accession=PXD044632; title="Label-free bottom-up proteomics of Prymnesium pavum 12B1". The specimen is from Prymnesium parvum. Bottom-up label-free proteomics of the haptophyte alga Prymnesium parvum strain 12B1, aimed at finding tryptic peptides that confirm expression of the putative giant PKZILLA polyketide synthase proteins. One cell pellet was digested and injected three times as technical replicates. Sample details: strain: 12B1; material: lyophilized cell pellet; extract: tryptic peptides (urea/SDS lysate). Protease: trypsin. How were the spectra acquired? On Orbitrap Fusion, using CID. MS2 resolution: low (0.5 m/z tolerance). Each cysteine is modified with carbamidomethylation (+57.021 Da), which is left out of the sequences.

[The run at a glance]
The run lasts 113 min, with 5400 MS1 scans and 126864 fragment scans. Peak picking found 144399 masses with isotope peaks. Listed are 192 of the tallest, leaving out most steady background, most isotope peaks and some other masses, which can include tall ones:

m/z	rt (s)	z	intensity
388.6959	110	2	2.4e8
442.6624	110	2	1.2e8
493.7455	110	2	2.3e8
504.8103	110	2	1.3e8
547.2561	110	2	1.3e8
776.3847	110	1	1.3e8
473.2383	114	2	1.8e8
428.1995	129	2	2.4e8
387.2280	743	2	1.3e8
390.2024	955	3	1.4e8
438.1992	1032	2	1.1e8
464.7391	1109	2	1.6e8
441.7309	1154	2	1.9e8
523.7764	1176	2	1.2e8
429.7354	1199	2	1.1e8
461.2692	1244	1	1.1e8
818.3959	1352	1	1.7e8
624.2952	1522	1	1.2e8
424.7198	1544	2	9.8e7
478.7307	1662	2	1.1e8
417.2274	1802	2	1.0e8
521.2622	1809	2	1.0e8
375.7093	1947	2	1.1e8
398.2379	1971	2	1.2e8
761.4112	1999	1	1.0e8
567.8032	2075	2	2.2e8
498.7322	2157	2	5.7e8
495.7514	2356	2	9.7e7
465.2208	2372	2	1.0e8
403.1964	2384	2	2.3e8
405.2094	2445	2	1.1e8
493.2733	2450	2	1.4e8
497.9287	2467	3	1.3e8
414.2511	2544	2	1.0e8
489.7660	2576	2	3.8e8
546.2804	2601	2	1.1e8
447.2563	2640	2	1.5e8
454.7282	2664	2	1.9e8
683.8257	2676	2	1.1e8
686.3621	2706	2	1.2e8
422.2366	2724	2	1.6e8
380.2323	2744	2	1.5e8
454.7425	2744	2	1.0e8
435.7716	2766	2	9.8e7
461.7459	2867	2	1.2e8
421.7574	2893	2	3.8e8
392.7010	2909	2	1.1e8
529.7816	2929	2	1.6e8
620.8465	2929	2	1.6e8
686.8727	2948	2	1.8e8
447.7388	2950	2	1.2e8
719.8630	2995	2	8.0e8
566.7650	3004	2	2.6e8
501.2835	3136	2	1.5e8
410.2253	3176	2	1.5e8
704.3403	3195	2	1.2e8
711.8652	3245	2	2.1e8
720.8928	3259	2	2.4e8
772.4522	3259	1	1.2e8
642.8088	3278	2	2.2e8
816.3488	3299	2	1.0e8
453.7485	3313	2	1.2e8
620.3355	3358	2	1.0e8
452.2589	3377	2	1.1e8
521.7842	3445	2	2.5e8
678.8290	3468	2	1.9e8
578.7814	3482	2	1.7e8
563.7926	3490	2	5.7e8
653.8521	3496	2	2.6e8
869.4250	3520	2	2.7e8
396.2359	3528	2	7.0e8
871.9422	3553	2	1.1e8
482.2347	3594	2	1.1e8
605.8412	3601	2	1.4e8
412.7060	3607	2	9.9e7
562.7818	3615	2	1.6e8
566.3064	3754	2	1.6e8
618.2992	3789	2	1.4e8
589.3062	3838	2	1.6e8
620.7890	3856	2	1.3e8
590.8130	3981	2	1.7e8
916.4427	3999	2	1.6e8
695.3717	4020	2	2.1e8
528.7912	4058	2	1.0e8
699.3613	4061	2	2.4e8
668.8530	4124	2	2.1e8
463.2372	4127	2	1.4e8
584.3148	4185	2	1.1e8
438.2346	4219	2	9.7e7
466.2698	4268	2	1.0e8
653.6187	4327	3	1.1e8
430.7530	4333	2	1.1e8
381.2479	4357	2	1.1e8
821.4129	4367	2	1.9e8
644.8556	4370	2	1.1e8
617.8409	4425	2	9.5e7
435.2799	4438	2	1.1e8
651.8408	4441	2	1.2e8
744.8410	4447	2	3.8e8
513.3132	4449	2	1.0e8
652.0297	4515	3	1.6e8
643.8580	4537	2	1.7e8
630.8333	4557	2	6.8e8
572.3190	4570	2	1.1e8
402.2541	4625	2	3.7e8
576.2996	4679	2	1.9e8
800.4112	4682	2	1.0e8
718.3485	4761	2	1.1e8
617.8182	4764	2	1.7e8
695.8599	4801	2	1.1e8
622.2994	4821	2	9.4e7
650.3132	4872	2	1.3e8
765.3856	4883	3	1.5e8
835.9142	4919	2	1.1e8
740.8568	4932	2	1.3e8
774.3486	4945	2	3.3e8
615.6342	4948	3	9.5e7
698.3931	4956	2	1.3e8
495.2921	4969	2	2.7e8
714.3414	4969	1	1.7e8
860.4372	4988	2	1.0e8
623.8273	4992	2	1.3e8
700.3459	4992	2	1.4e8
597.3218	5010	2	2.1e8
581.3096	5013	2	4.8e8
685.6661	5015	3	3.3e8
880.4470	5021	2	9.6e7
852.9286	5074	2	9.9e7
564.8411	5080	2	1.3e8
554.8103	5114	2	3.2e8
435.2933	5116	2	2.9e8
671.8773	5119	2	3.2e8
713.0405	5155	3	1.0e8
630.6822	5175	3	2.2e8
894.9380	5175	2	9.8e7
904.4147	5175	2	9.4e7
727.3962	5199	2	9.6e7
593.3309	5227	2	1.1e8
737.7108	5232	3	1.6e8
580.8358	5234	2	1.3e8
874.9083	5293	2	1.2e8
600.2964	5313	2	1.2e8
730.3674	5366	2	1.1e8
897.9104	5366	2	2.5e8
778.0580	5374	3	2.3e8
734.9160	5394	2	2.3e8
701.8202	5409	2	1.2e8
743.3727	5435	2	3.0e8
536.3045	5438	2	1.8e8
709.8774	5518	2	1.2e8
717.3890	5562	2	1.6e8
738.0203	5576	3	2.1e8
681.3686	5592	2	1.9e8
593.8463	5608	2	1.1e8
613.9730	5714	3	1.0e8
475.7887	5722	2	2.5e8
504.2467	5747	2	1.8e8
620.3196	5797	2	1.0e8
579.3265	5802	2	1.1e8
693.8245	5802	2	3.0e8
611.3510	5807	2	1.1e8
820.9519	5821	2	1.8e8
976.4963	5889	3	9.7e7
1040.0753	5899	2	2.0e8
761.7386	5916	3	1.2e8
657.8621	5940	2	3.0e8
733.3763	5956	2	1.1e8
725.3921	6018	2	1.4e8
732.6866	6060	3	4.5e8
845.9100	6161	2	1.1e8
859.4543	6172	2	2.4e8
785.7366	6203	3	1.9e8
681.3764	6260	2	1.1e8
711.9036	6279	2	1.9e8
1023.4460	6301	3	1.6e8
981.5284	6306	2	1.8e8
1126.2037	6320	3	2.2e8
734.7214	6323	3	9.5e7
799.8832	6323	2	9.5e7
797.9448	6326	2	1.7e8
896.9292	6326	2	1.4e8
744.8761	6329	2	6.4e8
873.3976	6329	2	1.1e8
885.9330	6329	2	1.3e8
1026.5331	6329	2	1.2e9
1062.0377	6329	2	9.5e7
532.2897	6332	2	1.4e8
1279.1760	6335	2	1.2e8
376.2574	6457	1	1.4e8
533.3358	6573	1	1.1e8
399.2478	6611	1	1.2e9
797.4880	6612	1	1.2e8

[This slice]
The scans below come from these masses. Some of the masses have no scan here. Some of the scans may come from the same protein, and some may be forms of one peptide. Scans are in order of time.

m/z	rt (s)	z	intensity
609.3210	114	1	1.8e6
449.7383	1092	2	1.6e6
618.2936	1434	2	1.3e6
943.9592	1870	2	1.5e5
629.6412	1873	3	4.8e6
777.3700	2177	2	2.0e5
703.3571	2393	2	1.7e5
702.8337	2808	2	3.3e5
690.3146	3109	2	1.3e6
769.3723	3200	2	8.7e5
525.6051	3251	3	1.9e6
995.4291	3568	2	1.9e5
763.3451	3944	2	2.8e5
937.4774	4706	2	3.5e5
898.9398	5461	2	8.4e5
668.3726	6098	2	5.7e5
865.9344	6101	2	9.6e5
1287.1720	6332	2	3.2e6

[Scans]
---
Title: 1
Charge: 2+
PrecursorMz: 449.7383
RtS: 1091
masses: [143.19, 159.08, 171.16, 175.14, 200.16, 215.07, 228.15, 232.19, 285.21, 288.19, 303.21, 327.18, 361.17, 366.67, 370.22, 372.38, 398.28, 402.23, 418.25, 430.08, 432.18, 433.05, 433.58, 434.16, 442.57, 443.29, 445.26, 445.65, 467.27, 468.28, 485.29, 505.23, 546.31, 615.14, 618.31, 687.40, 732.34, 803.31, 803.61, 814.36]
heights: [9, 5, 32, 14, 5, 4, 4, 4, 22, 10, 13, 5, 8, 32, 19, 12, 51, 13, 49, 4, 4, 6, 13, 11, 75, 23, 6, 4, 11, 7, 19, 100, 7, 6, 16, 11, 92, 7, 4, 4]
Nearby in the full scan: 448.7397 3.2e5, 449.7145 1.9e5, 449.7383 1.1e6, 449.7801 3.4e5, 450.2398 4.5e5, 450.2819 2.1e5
Annotation: none
Likeliest peptide: no confident match

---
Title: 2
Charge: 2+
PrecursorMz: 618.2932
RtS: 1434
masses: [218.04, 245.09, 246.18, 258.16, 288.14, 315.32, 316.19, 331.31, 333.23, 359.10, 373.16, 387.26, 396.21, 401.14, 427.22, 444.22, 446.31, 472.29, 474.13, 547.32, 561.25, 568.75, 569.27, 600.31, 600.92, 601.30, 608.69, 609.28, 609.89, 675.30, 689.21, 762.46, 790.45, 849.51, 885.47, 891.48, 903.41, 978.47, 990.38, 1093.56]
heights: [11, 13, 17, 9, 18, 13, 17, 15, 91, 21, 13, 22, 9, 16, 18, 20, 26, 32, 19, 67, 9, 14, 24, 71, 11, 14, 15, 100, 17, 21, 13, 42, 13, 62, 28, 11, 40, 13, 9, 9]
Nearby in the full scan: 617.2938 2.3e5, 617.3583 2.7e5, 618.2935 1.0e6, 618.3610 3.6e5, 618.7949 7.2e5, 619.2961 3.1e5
Annotation: 609.28 -> p-H2O++; 333.23 -> y3; 547.32 -> y5; 849.51 -> y8; 762.46 -> y7; 903.41 -> b9; 885.47 -> b9-H2O; 446.31 -> y4; 387.26 -> b4; 675.30 -> y6; 359.10 -> a4; 474.13 -> b5; 246.18 -> y2; 316.19 -> y3-NH3; 689.21 -> b7; 978.47 -> y9; 790.45 -> b8; 990.38 -> b10; 1093.56 -> y10; 258.16 -> b3; 561.25 -> b6
Likeliest peptide: AADESSQTLSAR (secure)
Protein: Uncharacterized protein (AB1Y20_003400, A0AB34JCX5)

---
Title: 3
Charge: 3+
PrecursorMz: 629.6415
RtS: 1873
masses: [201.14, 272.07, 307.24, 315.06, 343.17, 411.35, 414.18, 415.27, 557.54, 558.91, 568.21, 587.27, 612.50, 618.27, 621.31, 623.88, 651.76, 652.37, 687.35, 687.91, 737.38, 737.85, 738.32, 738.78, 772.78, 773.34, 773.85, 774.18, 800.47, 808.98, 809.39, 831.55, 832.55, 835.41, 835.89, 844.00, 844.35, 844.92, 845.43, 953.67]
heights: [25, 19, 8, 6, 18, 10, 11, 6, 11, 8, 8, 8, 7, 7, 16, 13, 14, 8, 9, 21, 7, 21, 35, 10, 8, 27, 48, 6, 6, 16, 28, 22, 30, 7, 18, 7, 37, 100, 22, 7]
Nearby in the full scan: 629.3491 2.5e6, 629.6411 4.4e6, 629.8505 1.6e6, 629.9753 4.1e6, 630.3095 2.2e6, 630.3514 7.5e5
Annotation: 844.35 -> y18++; 773.34 -> y16++; 201.14 -> b2; 737.85 -> y15++; 272.07 -> b3 or y2; 343.17 -> b4; 651.76 -> y13++; 414.18 -> b5; 568.21 -> b7-H2O; 315.06 -> a4
Likeliest peptide: AEAAATASVEDTGANGAKPR (probable)
Protein: Uncharacterized protein (AB1Y20_018647, A0AB34JS23)

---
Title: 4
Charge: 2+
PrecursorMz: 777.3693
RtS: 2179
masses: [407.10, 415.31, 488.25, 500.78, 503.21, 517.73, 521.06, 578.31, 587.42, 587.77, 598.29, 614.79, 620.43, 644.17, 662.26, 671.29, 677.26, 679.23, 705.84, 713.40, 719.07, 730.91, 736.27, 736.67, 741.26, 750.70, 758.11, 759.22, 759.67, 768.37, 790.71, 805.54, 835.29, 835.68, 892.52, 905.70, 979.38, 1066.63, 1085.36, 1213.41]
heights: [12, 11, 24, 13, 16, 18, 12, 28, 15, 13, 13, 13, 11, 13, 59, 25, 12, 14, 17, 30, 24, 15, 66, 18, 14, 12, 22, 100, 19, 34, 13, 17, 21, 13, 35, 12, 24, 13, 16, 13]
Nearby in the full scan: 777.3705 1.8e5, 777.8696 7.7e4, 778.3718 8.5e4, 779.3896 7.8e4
Annotation: 736.27 -> y7; 662.26 -> b6; 892.52 -> y9; 768.37 -> p-H2O++; 578.31 -> y5; 671.29 -> y13++; 979.38 -> y10; 488.25 -> b4; 835.29 -> y8; 503.21 -> y4-H2O; 1213.41 -> y12; 1066.63 -> y11; 644.17 -> b6-H2O; 521.06 -> y4
Likeliest peptide: IVQM[Oxidation]SSGVSAGCVSR (secure)
Protein: Uncharacterized protein (AB1Y20_005519, A0AB34J7G5)

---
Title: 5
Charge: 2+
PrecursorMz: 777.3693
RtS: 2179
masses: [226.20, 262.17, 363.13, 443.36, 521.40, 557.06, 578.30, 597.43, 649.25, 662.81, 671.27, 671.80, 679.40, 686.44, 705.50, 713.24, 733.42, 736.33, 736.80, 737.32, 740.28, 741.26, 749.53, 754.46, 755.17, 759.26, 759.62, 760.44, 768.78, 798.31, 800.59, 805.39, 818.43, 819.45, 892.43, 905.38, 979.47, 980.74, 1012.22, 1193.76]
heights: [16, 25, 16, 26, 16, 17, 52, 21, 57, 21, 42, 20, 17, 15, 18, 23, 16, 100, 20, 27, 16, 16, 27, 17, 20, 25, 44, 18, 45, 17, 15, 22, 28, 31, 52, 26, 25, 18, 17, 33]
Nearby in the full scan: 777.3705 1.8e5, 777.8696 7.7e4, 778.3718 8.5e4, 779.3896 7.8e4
Same precursor as scan 4 and at about the same time. Shared peaks include scan 4's y4, y5, y7, y9, y10 and y13++.
Annotation: 736.33 -> y7; 649.25 -> y6; 892.43 -> y9; 578.30 -> y5; 768.78 -> p-H2O++; 671.27 -> y13++; 818.43 -> b8; 905.38 -> b9; 262.17 -> y2; 979.47 -> y10; 521.40 -> y4
Likeliest peptide: IVQM[Oxidation]SSGVSAGCVSR (secure)
Protein: Uncharacterized protein (AB1Y20_005519, A0AB34J7G5)

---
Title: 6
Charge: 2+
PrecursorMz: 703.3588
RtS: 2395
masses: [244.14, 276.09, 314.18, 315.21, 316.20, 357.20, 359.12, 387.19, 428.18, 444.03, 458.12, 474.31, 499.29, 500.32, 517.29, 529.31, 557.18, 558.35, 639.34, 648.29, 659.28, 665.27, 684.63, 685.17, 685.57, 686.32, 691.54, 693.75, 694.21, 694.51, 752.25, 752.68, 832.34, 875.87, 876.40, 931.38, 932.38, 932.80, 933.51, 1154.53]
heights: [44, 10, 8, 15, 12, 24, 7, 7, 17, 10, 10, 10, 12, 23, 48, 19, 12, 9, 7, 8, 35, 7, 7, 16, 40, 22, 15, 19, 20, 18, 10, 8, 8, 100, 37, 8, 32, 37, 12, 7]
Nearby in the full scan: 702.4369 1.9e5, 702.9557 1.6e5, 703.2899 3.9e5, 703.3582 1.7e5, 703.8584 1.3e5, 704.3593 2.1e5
Annotation: none
Likeliest peptide: none found

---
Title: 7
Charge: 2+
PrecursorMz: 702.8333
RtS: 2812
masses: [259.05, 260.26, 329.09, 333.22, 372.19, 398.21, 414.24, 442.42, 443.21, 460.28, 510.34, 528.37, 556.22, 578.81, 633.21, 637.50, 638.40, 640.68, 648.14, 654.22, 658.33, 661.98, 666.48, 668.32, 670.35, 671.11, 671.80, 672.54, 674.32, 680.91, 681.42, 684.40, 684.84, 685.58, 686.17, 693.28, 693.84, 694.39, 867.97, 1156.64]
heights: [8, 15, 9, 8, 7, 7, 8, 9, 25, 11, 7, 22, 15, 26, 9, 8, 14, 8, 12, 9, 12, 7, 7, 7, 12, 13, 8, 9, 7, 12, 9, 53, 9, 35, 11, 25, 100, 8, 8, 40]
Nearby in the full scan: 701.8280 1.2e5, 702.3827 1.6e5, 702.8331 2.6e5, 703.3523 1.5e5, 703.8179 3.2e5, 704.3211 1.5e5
Annotation: none
Likeliest peptide: not identified

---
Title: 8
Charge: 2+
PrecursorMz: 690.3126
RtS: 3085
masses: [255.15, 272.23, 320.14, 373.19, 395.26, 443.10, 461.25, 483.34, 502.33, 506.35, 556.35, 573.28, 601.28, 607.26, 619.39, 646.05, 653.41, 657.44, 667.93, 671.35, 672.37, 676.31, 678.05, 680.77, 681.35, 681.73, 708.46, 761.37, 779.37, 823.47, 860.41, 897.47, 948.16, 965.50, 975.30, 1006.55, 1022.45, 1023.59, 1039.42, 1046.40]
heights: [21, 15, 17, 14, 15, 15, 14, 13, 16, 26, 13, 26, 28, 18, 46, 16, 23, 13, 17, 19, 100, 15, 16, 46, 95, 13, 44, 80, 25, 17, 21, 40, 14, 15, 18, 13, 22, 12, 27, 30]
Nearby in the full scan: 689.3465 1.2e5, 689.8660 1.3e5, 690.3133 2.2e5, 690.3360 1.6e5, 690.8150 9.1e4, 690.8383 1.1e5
Annotation: 681.35 -> p-H2O++; 761.37 -> y6; 619.39 -> b6; 1046.40 -> y9; 601.28 -> y5; 573.28 -> y10++; 779.37 -> b7; 860.41 -> y7; 975.30 -> y8; 502.33 -> b5-H2O
Likeliest peptide: AYVADVCPAEER (secure)
Protein: Major facilitator superfamily (MFS) profile domain-containing protein (AB1Y20_011480, A0AB34IHA2)

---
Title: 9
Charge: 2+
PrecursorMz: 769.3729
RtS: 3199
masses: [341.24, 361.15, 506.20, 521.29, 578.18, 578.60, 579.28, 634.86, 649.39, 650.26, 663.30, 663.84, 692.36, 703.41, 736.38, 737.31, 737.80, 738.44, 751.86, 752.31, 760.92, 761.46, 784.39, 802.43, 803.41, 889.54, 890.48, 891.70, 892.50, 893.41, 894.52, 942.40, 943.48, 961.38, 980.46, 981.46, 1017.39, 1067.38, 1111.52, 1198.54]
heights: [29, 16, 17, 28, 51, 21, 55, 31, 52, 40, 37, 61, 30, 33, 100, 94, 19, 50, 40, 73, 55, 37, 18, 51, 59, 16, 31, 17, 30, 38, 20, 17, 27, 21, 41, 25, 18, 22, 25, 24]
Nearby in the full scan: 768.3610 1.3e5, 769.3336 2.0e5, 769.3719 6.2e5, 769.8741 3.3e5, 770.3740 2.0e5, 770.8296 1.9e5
Compared with scan 4, the neutral mass is about 15.99 Da lighter. The peaks in common include that scan's y4, y5, y7 and y9. Shifted by that mass, divided by the ion's charge: scan 4's y13++ to 663.30.
Annotation: 736.38 -> y7; 649.39 -> y6; 802.43 -> b8; 578.18 -> y5; 663.30 -> y13++; 703.41 -> b7; 892.50 -> y9; 341.24 -> b3; 521.29 -> y4; 943.48 -> b10-NH3; 784.39 -> b8-H2O; 361.15 -> y3; 889.54 -> b9
Likeliest peptide: IVQMSSGVSAGCVSR (secure)
Protein: Uncharacterized protein (AB1Y20_005519, A0AB34J7G5)

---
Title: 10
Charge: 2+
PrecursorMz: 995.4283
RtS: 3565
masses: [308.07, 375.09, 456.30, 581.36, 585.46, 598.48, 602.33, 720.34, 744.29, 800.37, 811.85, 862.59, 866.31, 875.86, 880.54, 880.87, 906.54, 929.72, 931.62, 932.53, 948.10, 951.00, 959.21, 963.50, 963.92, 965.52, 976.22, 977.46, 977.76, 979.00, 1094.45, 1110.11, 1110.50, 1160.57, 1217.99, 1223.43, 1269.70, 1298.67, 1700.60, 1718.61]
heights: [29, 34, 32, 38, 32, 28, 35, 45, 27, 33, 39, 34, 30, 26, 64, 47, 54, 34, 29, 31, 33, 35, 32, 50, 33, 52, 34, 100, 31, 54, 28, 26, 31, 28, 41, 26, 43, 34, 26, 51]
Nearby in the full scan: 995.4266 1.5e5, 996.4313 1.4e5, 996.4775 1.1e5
Annotation: 880.54 -> y9; 1718.61 -> b16; 581.36 -> y6-NH3; 1298.67 -> y12; 456.30 -> y4; 1110.50 -> b9; 598.48 -> y6; 1700.60 -> b16-H2O
Likeliest peptide: SCTVDECEEPQGAAAIPR (probable)
Protein: Replication protein A subunit (AB1Y20_010799, A0AB34ISE9)

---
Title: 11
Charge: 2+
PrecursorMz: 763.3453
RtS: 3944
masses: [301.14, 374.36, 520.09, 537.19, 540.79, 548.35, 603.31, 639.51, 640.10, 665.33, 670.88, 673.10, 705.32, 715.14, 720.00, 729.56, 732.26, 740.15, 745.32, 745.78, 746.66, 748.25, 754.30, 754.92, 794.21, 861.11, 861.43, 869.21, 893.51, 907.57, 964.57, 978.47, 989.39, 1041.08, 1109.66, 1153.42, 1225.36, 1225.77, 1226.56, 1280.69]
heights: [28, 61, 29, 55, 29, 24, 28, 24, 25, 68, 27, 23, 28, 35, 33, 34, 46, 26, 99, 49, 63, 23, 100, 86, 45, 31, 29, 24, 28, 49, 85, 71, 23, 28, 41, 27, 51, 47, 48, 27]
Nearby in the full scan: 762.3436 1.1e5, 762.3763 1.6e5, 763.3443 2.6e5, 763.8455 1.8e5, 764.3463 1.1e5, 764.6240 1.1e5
Annotation: 754.30 -> p-H2O++; 978.47 -> y9; 665.33 -> y6; 374.36 -> y4; 537.19 -> y5; 907.57 -> y8; 732.26 -> b7; 794.21 -> y7; 1109.66 -> y10; 861.11 -> b8; 520.09 -> a5 or y5-NH3; 1280.69 -> b12; 670.88 -> y12++; 548.35 -> b5; 989.39 -> b9
Likeliest peptide: GQACMALEQYGAAR (secure)
Protein: Peptidylprolyl isomerase (AB1Y20_012929, A0AB34IMU3)

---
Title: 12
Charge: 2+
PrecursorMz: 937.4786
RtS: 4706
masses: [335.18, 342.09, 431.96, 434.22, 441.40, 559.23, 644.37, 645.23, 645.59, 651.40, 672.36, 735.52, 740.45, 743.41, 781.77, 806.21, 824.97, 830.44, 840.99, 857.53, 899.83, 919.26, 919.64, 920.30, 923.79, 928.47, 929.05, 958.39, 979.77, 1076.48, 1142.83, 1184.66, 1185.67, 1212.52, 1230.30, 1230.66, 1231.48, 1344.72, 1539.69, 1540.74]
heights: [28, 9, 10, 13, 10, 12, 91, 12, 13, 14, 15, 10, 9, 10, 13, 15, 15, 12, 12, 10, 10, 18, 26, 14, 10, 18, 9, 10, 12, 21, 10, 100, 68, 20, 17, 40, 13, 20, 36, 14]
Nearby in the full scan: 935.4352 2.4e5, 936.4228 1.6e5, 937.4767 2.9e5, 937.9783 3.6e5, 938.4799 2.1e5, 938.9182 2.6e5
Annotation: 1184.66 -> y11; 644.37 -> y6; 1185.67 -> y11 M+1; 1230.66 -> b11; 1539.69 -> b14; 335.18 -> y3; 1212.52 -> b11-H2O; 1344.72 -> y12; 928.47 -> p-H2O++; 672.36 -> b6-H2O; 1540.74 -> b14 M+1; 434.22 -> y4; 1231.48 -> b11 M+1; 645.23 -> y6 M+1; 743.41 -> y7; 857.53 -> y8; 958.39 -> y9
Likeliest peptide: LLSESCPETNVPLVSTK (secure)
Protein: Uncharacterized protein (AB1Y20_003400, A0AB34JCX5)

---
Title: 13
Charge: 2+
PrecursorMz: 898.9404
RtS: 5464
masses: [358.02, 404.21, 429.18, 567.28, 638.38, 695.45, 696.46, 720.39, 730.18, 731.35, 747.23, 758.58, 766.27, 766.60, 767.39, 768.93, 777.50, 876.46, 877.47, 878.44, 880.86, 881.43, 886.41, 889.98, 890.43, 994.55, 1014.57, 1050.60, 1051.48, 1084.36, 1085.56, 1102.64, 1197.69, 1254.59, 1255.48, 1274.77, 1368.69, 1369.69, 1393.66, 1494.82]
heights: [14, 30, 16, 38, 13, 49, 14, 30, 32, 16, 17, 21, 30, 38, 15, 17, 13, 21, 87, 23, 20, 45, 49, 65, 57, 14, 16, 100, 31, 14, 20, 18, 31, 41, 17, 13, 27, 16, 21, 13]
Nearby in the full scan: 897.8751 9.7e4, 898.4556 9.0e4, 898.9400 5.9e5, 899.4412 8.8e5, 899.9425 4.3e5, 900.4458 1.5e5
Annotation: 1050.60 -> y11; 889.98 -> p-H2O++; 695.45 -> y7; 886.41 -> b9-NH3; 1254.59 -> y13; 567.28 -> y5; 766.60 -> y8; 730.18 -> b7-NH3; 1197.69 -> y12; 1051.48 -> y11 M+1; 404.21 -> y4; 720.39 -> y15++; 1368.69 -> y14; 1393.66 -> b14; 876.46 -> y9-H2O; 1085.56 -> b11-NH3; 1102.64 -> b11; 747.23 -> b7; 1255.48 -> y13 M+1; 1369.69 -> y14 M+1; 429.18 -> b4; 1014.57 -> b10-NH3; 731.35 -> b7-NH3 M+1; 1084.36 -> b11-H2O; 358.02 -> b3; 696.46 -> y7 M+1; 638.38 -> y6
Likeliest peptide: DLEANGFGVQAGAYGLSK (secure)
Protein: Uncharacterized protein (AB1Y20_005519, A0AB34J7G5)

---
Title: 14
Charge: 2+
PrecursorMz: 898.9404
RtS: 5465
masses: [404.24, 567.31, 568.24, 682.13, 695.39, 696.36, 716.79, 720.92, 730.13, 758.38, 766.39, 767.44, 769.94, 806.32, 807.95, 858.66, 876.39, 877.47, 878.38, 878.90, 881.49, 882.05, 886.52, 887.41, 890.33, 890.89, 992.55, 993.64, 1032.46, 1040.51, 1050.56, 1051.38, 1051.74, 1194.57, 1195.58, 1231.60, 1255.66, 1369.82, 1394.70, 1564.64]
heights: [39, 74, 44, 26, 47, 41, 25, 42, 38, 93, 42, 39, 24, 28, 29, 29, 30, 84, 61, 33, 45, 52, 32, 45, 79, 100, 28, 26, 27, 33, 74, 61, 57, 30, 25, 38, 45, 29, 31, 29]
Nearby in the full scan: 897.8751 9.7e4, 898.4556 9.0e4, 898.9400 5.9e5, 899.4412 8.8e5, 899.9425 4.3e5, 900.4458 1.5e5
The same precursor as scan 13 and at about the same time. The peaks in common include that scan's y4, y5, y7, y8 and y11.
Annotation: 890.89 -> p-NH3++; 890.33 -> p-H2O++; 1050.56 -> y11; 567.31 -> y5; 1051.38 -> y11 M+1; 695.39 -> y7; 766.39 -> y8; 404.24 -> y4; 1032.46 -> y11-H2O
Likeliest peptide: DLEANGFGVQAGAYGLSK (probable)
Protein: Uncharacterized protein (AB1Y20_005519, A0AB34J7G5)

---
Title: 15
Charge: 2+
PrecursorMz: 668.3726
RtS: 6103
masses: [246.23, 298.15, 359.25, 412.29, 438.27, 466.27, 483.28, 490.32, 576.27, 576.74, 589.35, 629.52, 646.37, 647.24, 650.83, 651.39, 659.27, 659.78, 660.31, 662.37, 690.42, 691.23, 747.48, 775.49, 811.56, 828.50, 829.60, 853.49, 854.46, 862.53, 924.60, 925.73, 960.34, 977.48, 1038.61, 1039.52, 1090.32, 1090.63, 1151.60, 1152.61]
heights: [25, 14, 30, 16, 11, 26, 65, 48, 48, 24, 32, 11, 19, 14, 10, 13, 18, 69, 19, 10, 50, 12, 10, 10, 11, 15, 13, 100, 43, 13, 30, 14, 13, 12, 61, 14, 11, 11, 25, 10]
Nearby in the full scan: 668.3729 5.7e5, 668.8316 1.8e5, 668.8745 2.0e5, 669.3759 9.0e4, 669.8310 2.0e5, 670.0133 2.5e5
Annotation: 853.49 -> y7; 659.78 -> p-H2O++; 483.28 -> b5; 1038.61 -> y9; 690.42 -> y6; 490.32 -> y4; 576.27 -> y10++; 854.46 -> y7 M+1; 589.35 -> y5; 924.60 -> y8; 359.25 -> y3; 466.27 -> b5-NH3; 246.23 -> y2; 1151.60 -> y10; 646.37 -> b6; 412.29 -> b4; 828.50 -> b8-H2O; 298.15 -> b3; 925.73 -> y8 M+1; 1039.52 -> y9 M+1; 691.23 -> y6 M+1; 977.48 -> b9; 1090.63 -> b10; 747.48 -> b7; 1152.61 -> y10 M+1
Likeliest peptide: ALLNAYTVMLAR (secure)
Protein: Uncharacterized protein (AB1Y20_005519, A0AB34J7G5)

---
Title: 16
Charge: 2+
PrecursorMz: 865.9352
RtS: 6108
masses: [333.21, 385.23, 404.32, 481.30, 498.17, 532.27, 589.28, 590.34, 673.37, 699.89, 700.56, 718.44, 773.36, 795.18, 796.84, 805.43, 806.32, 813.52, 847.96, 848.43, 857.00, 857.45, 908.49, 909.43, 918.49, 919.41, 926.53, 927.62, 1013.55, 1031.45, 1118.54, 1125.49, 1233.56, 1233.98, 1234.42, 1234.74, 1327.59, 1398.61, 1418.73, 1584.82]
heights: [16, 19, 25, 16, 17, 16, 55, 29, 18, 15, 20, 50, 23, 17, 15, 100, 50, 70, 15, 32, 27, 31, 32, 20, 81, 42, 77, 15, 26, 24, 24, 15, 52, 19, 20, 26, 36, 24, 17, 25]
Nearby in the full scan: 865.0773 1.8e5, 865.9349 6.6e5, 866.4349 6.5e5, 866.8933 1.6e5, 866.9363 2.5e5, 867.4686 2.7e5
Annotation: 805.43 -> y8; 918.49 -> y9; 926.53 -> b9; 813.52 -> b8; 589.28 -> y6; 1233.56 -> y12; 718.44 -> y7; 806.32 -> y8 M+1; 919.41 -> y9 M+1; 1327.59 -> b14; 908.49 -> b9-H2O; 857.00 -> p-H2O++; 1013.55 -> b10; 1584.82 -> b16; 404.32 -> y3; 1398.61 -> b15; 1031.45 -> y10; 1118.54 -> y11; 773.36 -> y15++; 909.43 -> b9-H2O M+1; 385.23 -> b4; 498.17 -> b5; 532.27 -> y5; 333.21 -> y2; 481.30 -> b5-NH3; 927.62 -> b9 M+1; 1125.49 -> b11-NH3
Likeliest peptide: GQQAIDSLLSEGGAAWK (secure)
Protein: Uncharacterized protein (AB1Y20_005519, A0AB34J7G5)

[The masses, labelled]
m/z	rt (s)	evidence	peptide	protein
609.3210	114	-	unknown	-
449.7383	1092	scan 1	unknown	-
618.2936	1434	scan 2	AADESSQTLSAR	Uncharacterized protein (A0AB34JCX5)
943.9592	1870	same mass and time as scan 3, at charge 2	AEAAATASVEDTGANGAKPR	Uncharacterized protein (A0AB34JS23)
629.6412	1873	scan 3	AEAAATASVEDTGANGAKPR	Uncharacterized protein (A0AB34JS23)
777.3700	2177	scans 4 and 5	IVQM[Oxidation]SSGVSAGCVSR	Uncharacterized protein (A0AB34J7G5)
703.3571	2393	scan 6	unknown	-
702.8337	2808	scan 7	unknown	-
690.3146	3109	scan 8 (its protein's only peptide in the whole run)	AYVADVCPAEER	Major facilitator superfamily (MFS) profile domain-containing protein (A0AB34IHA2) (rests on one peptide)
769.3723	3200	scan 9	IVQMSSGVSAGCVSR	Uncharacterized protein (A0AB34J7G5)
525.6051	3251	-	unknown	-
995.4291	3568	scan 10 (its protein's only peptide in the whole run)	SCTVDECEEPQGAAAIPR	Replication protein A subunit (A0AB34ISE9) (rests on one peptide)
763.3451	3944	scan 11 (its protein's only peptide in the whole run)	GQACMALEQYGAAR	Peptidylprolyl isomerase (A0AB34IMU3) (rests on one peptide)
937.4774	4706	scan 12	LLSESCPETNVPLVSTK	Uncharacterized protein (A0AB34JCX5)
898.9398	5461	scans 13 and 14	DLEANGFGVQAGAYGLSK	Uncharacterized protein (A0AB34J7G5)
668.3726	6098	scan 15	ALLNAYTVMLAR	Uncharacterized protein (A0AB34J7G5)
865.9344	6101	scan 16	GQQAIDSLLSEGGAAWK	Uncharacterized protein (A0AB34J7G5)
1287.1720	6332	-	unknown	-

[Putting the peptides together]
- Scans 2 and 12: 2 peptides of Uncharacterized protein (AB1Y20_003400, A0AB34JCX5). These scans cover residues 109-125 and 189-200 of its 379 residues.
- Scans 4, 5, 9, 13, 14, 15 and 16: 4 peptides of Uncharacterized protein (AB1Y20_005519, A0AB34J7G5). These scans cover residues 41-57, 134-148 and 183-212 of its 305 residues.